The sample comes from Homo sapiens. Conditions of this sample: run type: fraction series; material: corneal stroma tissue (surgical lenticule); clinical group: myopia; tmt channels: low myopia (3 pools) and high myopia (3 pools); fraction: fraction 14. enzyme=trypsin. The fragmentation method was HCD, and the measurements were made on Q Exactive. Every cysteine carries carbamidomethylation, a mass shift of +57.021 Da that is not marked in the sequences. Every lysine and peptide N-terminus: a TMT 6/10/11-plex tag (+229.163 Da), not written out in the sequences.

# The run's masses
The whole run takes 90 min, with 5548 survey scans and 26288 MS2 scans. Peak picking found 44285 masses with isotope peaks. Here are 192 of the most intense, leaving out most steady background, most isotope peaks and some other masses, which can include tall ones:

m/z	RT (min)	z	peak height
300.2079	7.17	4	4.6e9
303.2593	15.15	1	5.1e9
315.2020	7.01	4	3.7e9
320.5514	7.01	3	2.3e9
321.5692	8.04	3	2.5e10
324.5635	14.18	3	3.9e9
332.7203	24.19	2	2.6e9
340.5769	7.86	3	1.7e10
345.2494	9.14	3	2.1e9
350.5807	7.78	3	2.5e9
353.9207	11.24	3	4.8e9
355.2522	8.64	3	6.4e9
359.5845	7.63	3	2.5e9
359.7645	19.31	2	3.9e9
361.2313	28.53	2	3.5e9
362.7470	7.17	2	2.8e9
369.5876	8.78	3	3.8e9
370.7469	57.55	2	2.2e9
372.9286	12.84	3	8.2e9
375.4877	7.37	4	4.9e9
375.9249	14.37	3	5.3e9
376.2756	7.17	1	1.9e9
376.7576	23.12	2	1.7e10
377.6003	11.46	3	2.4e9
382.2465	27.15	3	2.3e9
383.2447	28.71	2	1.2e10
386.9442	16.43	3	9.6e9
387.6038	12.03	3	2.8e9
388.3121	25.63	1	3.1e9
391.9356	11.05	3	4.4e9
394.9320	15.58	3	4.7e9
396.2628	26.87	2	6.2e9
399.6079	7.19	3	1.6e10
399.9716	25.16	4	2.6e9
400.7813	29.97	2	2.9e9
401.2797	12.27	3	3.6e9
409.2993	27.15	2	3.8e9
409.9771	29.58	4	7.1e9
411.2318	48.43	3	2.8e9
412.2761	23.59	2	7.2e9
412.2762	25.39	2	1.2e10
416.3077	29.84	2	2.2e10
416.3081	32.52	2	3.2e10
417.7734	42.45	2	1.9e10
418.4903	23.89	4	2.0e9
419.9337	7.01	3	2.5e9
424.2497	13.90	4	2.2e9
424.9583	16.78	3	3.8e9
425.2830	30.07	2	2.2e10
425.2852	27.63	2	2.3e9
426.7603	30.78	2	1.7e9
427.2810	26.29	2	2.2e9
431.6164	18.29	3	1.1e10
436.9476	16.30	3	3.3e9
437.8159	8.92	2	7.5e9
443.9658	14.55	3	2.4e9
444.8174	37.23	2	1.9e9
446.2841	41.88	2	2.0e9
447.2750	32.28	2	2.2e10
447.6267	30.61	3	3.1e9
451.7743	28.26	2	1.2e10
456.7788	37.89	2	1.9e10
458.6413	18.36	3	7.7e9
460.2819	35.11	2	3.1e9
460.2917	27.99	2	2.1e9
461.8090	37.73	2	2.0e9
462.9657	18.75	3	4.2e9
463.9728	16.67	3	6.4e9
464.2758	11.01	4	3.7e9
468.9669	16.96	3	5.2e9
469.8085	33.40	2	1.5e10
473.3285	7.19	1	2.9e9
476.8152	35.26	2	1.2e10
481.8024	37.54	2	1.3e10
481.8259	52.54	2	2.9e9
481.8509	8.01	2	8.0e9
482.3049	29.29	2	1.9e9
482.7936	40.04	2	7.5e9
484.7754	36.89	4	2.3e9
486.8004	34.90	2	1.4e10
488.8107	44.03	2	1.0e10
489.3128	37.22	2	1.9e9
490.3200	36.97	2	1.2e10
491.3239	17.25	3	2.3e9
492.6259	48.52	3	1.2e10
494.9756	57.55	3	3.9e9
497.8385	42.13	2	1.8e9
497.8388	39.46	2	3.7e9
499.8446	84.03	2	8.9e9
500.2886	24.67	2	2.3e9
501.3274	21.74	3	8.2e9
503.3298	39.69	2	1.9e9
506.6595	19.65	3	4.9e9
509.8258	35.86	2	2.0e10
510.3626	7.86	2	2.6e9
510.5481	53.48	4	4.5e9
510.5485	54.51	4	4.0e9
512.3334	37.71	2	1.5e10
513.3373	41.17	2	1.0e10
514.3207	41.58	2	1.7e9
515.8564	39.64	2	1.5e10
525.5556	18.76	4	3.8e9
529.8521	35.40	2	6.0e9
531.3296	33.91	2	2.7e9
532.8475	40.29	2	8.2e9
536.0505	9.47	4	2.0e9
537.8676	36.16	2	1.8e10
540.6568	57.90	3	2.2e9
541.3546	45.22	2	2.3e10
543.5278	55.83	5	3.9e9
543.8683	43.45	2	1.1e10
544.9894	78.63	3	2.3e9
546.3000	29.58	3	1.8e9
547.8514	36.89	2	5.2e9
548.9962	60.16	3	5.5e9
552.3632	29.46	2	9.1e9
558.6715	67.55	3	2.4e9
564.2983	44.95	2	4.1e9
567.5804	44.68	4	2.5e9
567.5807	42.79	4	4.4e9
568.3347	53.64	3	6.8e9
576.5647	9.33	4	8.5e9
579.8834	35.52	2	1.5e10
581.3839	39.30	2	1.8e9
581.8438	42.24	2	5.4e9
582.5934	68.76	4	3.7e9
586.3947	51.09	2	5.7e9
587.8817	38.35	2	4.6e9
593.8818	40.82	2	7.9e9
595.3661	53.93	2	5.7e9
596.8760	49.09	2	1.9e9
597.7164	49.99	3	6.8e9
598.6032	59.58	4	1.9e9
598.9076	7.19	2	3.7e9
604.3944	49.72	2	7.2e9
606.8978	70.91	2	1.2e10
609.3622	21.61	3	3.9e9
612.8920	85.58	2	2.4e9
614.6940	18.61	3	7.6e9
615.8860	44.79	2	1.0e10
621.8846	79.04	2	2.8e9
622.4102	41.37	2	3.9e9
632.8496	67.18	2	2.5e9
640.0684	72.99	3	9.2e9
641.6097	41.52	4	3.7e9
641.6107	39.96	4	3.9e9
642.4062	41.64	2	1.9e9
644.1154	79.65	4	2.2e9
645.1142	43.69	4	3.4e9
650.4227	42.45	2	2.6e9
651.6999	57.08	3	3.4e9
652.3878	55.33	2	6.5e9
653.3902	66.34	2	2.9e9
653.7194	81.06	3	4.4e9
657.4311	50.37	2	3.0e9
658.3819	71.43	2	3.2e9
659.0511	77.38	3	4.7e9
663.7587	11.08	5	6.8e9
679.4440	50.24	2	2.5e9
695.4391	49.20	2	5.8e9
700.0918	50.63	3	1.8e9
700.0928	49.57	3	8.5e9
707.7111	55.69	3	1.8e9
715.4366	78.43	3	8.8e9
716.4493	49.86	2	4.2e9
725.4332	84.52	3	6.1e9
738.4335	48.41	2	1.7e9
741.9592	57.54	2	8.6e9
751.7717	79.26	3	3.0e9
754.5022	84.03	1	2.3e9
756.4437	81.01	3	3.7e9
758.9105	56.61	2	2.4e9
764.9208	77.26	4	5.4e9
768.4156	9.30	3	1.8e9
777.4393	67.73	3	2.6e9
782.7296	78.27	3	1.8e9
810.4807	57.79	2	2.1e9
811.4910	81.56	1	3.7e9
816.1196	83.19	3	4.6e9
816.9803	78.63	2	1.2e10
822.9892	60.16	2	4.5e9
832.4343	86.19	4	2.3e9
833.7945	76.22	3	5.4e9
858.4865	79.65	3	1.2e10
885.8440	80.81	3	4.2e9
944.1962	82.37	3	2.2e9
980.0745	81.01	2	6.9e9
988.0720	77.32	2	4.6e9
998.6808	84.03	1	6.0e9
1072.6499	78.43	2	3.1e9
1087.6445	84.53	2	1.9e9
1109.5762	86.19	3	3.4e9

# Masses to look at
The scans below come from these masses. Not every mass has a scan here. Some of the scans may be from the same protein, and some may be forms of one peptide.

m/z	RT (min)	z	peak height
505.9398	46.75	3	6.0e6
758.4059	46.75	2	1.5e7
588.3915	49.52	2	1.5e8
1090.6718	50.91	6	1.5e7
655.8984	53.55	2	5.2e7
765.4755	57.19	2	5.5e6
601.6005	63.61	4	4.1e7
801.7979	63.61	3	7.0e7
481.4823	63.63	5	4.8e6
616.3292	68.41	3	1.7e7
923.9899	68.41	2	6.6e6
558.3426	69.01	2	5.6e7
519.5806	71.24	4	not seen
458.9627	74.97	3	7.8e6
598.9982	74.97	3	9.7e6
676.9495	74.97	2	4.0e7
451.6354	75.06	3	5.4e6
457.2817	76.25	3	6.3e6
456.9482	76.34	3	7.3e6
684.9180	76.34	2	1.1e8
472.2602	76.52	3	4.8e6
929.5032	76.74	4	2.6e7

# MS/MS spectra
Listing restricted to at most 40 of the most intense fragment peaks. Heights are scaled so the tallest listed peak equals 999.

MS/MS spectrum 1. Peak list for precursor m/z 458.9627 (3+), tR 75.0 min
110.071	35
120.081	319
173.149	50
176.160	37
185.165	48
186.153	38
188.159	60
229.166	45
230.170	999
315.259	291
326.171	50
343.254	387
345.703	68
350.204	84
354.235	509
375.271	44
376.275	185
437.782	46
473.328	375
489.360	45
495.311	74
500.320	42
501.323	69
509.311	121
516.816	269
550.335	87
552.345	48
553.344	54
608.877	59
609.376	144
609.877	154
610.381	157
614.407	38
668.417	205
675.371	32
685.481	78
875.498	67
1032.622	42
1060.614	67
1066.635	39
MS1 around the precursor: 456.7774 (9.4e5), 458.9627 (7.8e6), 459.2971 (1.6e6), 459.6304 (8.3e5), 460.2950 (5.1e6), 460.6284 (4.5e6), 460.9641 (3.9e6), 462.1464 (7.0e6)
Fragment assignments: 230.17 tag ion, 343.25 b1+, 473.33 y2+, 315.26 a1+, 516.82 y7++, 376.28 y1+, 685.48 y4+, 1032.62 y7+
Top hit: IPLDLVPK with a sodium ion in place of a proton (+21.982 Da) (unlocalised) [0.90]
Protein: Complement C5 (C5, P01031)

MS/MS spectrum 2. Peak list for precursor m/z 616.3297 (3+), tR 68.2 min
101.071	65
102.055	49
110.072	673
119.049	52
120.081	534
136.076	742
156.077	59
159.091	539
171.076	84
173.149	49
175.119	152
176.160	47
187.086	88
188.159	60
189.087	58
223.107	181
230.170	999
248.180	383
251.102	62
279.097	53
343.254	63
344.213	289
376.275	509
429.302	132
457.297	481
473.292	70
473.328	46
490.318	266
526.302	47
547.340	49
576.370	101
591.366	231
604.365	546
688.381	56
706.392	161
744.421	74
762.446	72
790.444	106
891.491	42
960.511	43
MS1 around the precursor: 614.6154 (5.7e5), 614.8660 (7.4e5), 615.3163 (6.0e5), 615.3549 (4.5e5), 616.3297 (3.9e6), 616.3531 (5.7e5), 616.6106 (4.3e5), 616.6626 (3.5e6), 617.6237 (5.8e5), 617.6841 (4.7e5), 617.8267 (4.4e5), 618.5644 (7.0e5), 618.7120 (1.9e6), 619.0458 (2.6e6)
Fragment assignments: 230.17 tag ion, 136.08 imm Y, 604.37 b3+, 159.09 imm W, 120.08 imm F, 376.28 y1+, 457.30 b2+, 344.21 b1+, 490.32 y2+, 591.37 y3+, 223.11 internal SY-CO, 706.39 y4+, 429.30 a2+, 790.44 b4+, 576.37 a3+, 171.08 internal TS-H2O, 762.45 a4+, 473.29 y2-NH3+, 251.10 internal SY, 189.09 internal TS, 688.38 y4-H2O+, 279.10 internal YD, 960.51 b6-H2O+, 891.49 b5+
Top hit: NLFWTSYDTNK [0.99]
Protein: Prolow-density lipoprotein receptor-related protein 1 (LRP1, Q07954)

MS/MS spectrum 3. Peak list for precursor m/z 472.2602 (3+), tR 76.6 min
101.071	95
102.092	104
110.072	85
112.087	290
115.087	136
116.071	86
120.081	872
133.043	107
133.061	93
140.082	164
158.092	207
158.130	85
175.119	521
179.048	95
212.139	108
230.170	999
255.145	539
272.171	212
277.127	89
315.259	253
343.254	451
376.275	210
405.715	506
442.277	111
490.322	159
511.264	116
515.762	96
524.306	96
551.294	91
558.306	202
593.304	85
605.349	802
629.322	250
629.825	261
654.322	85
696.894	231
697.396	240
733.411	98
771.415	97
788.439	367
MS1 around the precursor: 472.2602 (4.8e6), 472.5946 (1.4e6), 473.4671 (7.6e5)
Fragment assignments: -
Top hit: no peptide assigned

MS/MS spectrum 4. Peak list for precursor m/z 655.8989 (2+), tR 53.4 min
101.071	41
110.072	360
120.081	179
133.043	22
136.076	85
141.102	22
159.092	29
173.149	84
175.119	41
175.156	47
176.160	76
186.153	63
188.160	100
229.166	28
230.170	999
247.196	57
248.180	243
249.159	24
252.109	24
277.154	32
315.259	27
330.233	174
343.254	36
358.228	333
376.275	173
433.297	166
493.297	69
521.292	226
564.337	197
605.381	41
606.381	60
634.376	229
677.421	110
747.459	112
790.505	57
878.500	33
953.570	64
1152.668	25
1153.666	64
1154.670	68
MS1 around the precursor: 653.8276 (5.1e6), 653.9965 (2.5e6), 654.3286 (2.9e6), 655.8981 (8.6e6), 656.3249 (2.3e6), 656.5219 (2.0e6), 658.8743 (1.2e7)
Fragment assignments: 230.17 tag ion, 358.23 b1+, 634.38 b3+, 521.29 b2+, 564.34 y3+, 330.23 a1+, 376.28 y1+, 433.30 y2+, 747.46 b4+, 677.42 y4+, 136.08 imm Y, 493.30 a2+, 953.57 y6+, 606.38 a3+, 790.51 y5+, 101.07 imm Q, 878.50 b5+, 277.15 internal YL, 249.16 internal YL-CO
Top hit: QYLIMGK [0.99]
Protein: Complement C5 (C5, P01031)

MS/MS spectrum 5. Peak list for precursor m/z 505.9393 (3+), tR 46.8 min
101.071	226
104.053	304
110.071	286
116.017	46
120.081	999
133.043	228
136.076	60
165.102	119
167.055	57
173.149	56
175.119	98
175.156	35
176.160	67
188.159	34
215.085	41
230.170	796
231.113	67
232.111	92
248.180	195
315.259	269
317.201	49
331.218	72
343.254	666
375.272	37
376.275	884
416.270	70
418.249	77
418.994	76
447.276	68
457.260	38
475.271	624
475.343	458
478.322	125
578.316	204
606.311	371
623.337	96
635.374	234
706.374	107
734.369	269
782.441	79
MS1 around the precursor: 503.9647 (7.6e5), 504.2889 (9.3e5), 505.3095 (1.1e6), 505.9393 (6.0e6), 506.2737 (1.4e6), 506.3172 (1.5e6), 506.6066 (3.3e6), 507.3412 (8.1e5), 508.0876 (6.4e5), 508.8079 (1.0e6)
Fragment assignments: 120.08 imm F, 376.28 y1+, 230.17 tag ion, 475.27 b3+, 475.34 y2+, 606.31 b4+, 104.05 imm M, 734.37 b5+, 635.37 y3+, 133.04 imm C(cam), 101.07 imm Q, 578.32 a4+, 706.37 a5+, 782.44 y4+, 418.25 b2+, 331.22 b1+, 447.28 a3+, 457.26 b3-H2O+
Top hit: TSGMQFCVK [0.99]
Protein: Complement C5 (C5, P01031)

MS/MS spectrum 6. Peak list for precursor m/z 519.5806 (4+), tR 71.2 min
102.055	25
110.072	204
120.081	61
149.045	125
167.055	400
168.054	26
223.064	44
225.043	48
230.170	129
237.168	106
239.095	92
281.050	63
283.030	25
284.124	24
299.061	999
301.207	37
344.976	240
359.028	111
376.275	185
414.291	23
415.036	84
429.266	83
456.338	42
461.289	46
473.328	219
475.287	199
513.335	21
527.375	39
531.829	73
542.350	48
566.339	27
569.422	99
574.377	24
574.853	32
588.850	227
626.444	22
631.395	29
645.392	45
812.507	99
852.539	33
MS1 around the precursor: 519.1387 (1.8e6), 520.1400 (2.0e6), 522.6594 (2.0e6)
Fragment assignments: 588.85 b9++, 473.33 y2+, 110.07 imm H, 475.29 b7++, 376.28 y1+, 230.17 tag ion, 237.17 y2++, 812.51 b6+, 531.83 b8++, 645.39 b10++, 527.38 b3+, 301.21 b1+, 102.06 imm E, 574.38 y3+, 414.29 b2+, 626.44 b4+
Top hit: ALLVGEHLNIIVTPK [0.99]
Protein: Complement C5 (C5, P01031)

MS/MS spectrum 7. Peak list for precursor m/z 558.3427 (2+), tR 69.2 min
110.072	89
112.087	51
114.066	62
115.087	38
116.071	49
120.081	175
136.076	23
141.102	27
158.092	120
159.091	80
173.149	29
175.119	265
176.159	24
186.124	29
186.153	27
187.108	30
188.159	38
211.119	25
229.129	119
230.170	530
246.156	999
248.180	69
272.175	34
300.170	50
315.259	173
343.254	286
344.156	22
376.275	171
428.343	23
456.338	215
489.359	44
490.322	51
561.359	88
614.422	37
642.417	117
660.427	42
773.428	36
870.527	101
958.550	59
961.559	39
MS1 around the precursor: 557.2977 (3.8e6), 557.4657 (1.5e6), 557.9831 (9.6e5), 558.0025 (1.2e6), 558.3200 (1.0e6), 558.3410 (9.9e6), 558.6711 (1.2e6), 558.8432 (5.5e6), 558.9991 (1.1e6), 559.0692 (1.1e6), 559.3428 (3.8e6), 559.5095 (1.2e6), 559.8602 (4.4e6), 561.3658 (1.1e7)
Fragment assignments: 246.16 y2+, 230.17 tag ion, 343.25 b1+, 175.12 y1+, 456.34 b2+, 315.26 a1+, 158.09 y1-NH3+, 229.13 y2-NH3+, 642.42 b3+, 870.53 b5+, 159.09 imm W, 112.09 imm R-NH3, 300.17 internal LW, 614.42 a3+, 773.43 y6+, 272.18 internal LW-CO, 428.34 a2+, 344.16 y3-NH3+
Top hit: ILWIDAR [0.98]
Protein: Prolow-density lipoprotein receptor-related protein 1 (LRP1, Q07954)

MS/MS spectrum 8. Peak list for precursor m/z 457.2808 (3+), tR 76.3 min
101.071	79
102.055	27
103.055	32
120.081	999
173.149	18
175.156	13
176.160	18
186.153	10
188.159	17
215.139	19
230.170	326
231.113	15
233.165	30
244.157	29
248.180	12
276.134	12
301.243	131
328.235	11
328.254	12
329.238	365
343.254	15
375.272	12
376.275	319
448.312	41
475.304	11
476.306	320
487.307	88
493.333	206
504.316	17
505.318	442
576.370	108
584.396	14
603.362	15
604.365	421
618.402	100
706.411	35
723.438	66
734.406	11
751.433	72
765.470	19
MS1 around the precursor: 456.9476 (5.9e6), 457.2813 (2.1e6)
Fragment assignments: 120.08 imm F, 505.32 y2+, 604.37 b3+, 329.24 b1+, 230.17 tag ion, 476.31 b2+, 376.28 y1+, 301.24 a1+, 576.37 a3+, 618.40 y3+, 487.31 y2-H2O+, 101.07 imm Q, 751.43 b4+, 723.44 a4+, 448.31 a2+, 244.16 y2-H2O++, 102.06 imm E, 765.47 y4+, 276.13 internal FQ, 734.41 b4-NH3+
Top hit: VFQFLEK selected as M+1 [0.99]
Protein: Complement C5 (C5, P01031) (or a close relative)

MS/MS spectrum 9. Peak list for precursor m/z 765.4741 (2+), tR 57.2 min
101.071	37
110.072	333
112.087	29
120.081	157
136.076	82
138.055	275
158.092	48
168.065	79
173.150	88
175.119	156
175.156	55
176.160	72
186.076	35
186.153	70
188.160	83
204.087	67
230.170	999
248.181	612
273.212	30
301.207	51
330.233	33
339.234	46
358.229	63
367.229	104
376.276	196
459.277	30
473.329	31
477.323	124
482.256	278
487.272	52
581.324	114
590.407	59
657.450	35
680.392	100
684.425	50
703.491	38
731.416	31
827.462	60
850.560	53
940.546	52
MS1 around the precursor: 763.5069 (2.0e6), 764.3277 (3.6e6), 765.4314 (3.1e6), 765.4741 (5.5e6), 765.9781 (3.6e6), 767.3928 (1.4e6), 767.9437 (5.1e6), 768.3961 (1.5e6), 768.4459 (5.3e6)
Fragment assignments: 230.17 tag ion, 110.07 imm H, 482.26 b2+, 376.28 y1+, 120.08 imm F, 477.32 y2+, 581.32 b3+, 367.23 b1+, 680.39 b4+, 827.46 b5+, 590.41 y3+, 850.56 y5+, 940.55 b6+, 339.23 a1+, 703.49 y4+
Top hit: HDVVFLITK [0.99]
Protein: Clathrin heavy chain 1 (CLTC, Q00610)

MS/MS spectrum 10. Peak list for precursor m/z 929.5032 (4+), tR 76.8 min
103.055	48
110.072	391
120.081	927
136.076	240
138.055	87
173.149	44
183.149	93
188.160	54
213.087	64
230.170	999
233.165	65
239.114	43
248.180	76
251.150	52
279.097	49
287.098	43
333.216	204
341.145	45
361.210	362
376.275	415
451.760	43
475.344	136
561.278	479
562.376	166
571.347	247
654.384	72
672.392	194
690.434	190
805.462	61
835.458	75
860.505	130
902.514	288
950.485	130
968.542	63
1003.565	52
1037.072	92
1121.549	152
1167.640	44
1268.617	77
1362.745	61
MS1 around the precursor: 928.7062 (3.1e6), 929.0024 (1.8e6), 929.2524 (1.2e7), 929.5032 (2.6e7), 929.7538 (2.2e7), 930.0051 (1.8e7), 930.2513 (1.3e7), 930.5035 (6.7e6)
Fragment assignments: 230.17 tag ion, 120.08 imm F, 376.28 y1+, 110.07 imm H, 361.21 b1+, 902.51 y6+, 571.35 b3+, 136.08 imm Y, 333.22 a1+, 672.39 b4+, 690.43 y4+, 562.38 y3+, 1121.55 b8+, 475.34 y2+, 860.51 y11++, 950.49 b6+, 1037.07 y14++, 1268.62 b9+, 835.46 b5+, 654.38 b4-H2O+, 213.09 internal PD, 968.54 y13++, 805.46 y5+, 1362.75 y10+, 251.15 internal IH, 1003.57 y7+, 279.10 internal YD, 341.15 internal PDQ, 239.11 internal HT, 287.10 internal DNG, 451.76 y6++
Top hit: MPITYDNGFLFIHTDKPVYTPDQSVK selected as M+1 [0.99]
Protein: Complement C5 (C5, P01031)

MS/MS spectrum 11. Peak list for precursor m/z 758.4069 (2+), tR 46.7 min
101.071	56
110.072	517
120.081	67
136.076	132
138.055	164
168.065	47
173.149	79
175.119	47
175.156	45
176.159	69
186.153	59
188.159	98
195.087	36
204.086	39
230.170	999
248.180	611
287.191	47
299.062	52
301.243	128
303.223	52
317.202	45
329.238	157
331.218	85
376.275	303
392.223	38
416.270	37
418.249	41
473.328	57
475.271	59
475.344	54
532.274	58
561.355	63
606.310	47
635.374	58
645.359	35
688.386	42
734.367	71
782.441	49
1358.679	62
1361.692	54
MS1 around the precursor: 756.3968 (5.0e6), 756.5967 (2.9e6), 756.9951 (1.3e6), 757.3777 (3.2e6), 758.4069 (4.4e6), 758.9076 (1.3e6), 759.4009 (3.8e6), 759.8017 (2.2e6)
Same neutral mass as scan 5, in a different charge state and at about the same time. Shared peaks include that scan's b2+, b3+, b4+, b5+, y1+, y2+, y3+ and y4+.
Fragment assignments: 230.17 tag ion, 376.28 y1+, 331.22 b1+, 734.37 b5+, 120.08 imm F, 475.27 b3+, 635.37 y3+, 101.07 imm Q, 475.34 y2+, 303.22 a1+, 782.44 y4+, 606.31 b4+, 418.25 b2+
Top hit: TSGMQFCVK [0.99]
Protein: Complement C5 (C5, P01031)

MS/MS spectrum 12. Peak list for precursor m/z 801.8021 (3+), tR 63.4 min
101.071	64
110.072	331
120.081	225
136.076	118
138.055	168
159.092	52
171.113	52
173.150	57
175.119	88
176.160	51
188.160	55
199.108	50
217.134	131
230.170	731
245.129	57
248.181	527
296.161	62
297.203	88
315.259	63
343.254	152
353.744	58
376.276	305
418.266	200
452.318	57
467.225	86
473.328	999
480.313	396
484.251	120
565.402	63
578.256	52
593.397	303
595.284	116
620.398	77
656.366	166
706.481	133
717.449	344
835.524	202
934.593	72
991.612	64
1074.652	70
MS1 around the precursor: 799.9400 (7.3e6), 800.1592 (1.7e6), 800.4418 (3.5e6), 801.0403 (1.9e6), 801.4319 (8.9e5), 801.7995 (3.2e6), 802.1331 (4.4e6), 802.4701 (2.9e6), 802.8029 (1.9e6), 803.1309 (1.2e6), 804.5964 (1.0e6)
Fragment assignments: 473.33 y2+, 230.17 tag ion, 480.31 b2+, 717.45 y4+, 110.07 imm H, 376.28 y1+, 593.40 b3+, 120.08 imm F, 835.52 b5+, 418.27 b5++, 656.37 y10++, 343.25 b1+, 706.48 b4+, 217.13 internal PF-CO, 595.28 internal PPTGNQ, 297.20 b3++, 467.23 internal PPTGN, 620.40 y3+, 934.59 b6+, 1074.65 b8-H2O+, 101.07 imm Q, 991.61 b7+, 565.40 a3+, 315.26 a1+, 296.16 internal TPP, 353.74 b4++, 245.13 internal PF, 452.32 a2+, 171.11 internal TP-CO, 199.11 internal TP
Top hit: LHIIEVGTPPTGNQPFPK [0.99]
Protein: Clathrin heavy chain 1 (CLTC, Q00610)

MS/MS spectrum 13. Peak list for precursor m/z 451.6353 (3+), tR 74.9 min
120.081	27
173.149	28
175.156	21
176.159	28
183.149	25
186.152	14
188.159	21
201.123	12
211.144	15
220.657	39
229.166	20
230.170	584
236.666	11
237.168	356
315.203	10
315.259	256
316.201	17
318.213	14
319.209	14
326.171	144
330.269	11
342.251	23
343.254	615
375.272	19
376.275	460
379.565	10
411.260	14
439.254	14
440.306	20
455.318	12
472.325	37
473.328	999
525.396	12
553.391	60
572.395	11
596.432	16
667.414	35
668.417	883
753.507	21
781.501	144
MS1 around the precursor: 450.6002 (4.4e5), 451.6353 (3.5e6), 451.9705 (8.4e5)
Relative to scan 1, this peptide measures about 21.98 Da lighter. Recurring here: that scan's b1+, y1+ and y2+.
Fragment assignments: 473.33 y2+, 668.42 b4+, 343.25 b1+, 230.17 tag ion, 376.28 y1+, 237.17 y2++, 315.26 a1+, 326.17 internal PLD, 781.50 b5+, 553.39 b3+, 183.15 internal PL-CO, 753.51 a5+, 440.31 b2+, 211.14 internal PL, 439.25 internal PLDL, 525.40 a3+, 455.32 y2-H2O+, 572.40 y3+
Top hit: IPLDLVPK [0.99]
Protein: Complement C5 (C5, P01031)

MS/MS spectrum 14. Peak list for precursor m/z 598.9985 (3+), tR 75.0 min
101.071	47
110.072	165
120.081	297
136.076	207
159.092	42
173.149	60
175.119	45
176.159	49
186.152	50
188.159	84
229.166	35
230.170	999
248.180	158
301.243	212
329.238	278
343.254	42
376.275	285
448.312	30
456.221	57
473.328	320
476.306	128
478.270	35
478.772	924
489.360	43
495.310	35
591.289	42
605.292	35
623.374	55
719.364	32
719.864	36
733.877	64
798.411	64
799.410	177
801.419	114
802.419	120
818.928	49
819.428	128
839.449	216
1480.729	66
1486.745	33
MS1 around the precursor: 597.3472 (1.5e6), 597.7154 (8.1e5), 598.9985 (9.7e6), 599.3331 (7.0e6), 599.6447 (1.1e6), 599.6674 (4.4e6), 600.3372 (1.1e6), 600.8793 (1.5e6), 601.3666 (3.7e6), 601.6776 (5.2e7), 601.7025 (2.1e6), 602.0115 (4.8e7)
Fragment assignments: -
Top hit: not identified

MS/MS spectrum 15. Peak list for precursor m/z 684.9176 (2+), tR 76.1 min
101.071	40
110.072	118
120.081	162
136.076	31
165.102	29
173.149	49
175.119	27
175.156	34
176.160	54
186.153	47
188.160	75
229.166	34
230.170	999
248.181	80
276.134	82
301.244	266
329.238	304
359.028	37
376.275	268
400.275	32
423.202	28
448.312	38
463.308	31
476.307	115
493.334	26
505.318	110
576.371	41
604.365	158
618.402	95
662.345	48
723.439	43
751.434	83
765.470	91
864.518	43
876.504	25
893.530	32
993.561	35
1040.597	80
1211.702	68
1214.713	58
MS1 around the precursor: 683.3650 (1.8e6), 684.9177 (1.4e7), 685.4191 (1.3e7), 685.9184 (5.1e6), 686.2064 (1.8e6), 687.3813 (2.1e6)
Fragment assignments: 230.17 tag ion, 329.24 b1+, 376.28 y1+, 301.24 a1+, 120.08 imm F, 604.37 b3+, 476.31 b2+, 505.32 y2+, 618.40 y3+, 765.47 y4+, 751.43 b4+, 276.13 internal FQ, 1040.60 y6+, 723.44 a4+, 864.52 b5+, 576.37 a3+, 101.07 imm Q, 448.31 a2+, 993.56 b6+, 893.53 y5+, 423.20 internal FQF, 876.50 y5-NH3+
Top hit: VFQFLEK [0.98]
Protein: Complement C5 (C5, P01031) (or a close relative)

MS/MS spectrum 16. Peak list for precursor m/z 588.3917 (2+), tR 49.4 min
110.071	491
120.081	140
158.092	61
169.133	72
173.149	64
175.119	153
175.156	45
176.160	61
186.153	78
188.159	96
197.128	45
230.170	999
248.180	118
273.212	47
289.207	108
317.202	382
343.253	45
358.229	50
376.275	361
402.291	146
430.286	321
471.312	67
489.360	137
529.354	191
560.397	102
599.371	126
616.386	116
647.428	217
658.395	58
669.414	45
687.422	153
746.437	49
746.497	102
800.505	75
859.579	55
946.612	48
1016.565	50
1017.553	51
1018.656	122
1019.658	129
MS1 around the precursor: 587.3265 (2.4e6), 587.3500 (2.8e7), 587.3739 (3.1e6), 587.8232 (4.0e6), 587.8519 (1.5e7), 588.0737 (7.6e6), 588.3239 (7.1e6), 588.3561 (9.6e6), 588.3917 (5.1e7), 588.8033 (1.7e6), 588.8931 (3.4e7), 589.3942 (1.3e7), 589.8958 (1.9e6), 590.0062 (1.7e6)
Fragment assignments: 230.17 tag ion, 317.20 b1+, 376.28 y1+, 430.29 b2+, 647.43 y4+, 529.35 b3+, 687.42 b5+, 402.29 a2+, 489.36 y2+, 616.39 b4+, 289.21 a1+, 746.50 y5+, 560.40 y3+, 800.51 b6+, 859.58 y6+, 669.41 b5-H2O+
Top hit: SIVSALK [0.90]
Protein: Complement C5 (C5, P01031)

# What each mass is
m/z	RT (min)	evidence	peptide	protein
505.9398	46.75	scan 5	TSGMQFCVK	C5
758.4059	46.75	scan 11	TSGMQFCVK	C5
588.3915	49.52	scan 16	SIVSALK	C5
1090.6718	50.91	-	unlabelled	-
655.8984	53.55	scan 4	QYLIMGK	C5
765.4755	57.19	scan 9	HDVVFLITK	CLTC
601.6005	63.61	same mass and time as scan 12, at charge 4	LHIIEVGTPPTGNQPFPK	CLTC
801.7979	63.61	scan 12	LHIIEVGTPPTGNQPFPK	CLTC
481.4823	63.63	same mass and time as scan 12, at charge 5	LHIIEVGTPPTGNQPFPK	CLTC
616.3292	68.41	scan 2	NLFWTSYDTNK	LRP1
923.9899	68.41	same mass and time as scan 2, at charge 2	NLFWTSYDTNK	LRP1
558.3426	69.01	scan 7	ILWIDAR	LRP1
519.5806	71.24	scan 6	ALLVGEHLNIIVTPK	C5
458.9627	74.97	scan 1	IPLDLVPK with a sodium ion in place of a proton (+21.982 Da); the site is not settled	C5
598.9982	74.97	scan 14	unlabelled	-
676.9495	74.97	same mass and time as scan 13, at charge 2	IPLDLVPK	C5
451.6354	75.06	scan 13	IPLDLVPK	C5
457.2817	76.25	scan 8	VFQFLEK selected as M+1	C5 (or a close relative)
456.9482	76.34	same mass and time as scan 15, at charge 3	VFQFLEK	C5 (or a close relative)
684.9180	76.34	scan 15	VFQFLEK	C5 (or a close relative)
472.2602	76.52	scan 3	unlabelled	-
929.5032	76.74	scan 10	MPITYDNGFLFIHTDKPVYTPDQSVK selected as M+1	C5

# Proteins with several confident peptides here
- Scans 1, 4, 5, 6, 8, 10, 11, 13, 15 and 16: 7 peptides of Complement C5 (C5, P01031). These scans cover residues 117-142, 475-489, 623-629, 850-858, 963-970, 1207-1213 and 1616-1622 of its 1676 residues. 1 of the peptides could also come from a close relative.
- Scans 2 and 7: 2 peptides of Prolow-density lipoprotein receptor-related protein 1 (LRP1, Q07954). These scans cover residues 1448-1454 and 1671-1681 of its 4544 residues.
- Scans 9 and 12: 2 peptides of Clathrin heavy chain 1 (CLTC, Q00610). These scans cover residues 228-245 and 270-278 of its 1675 residues.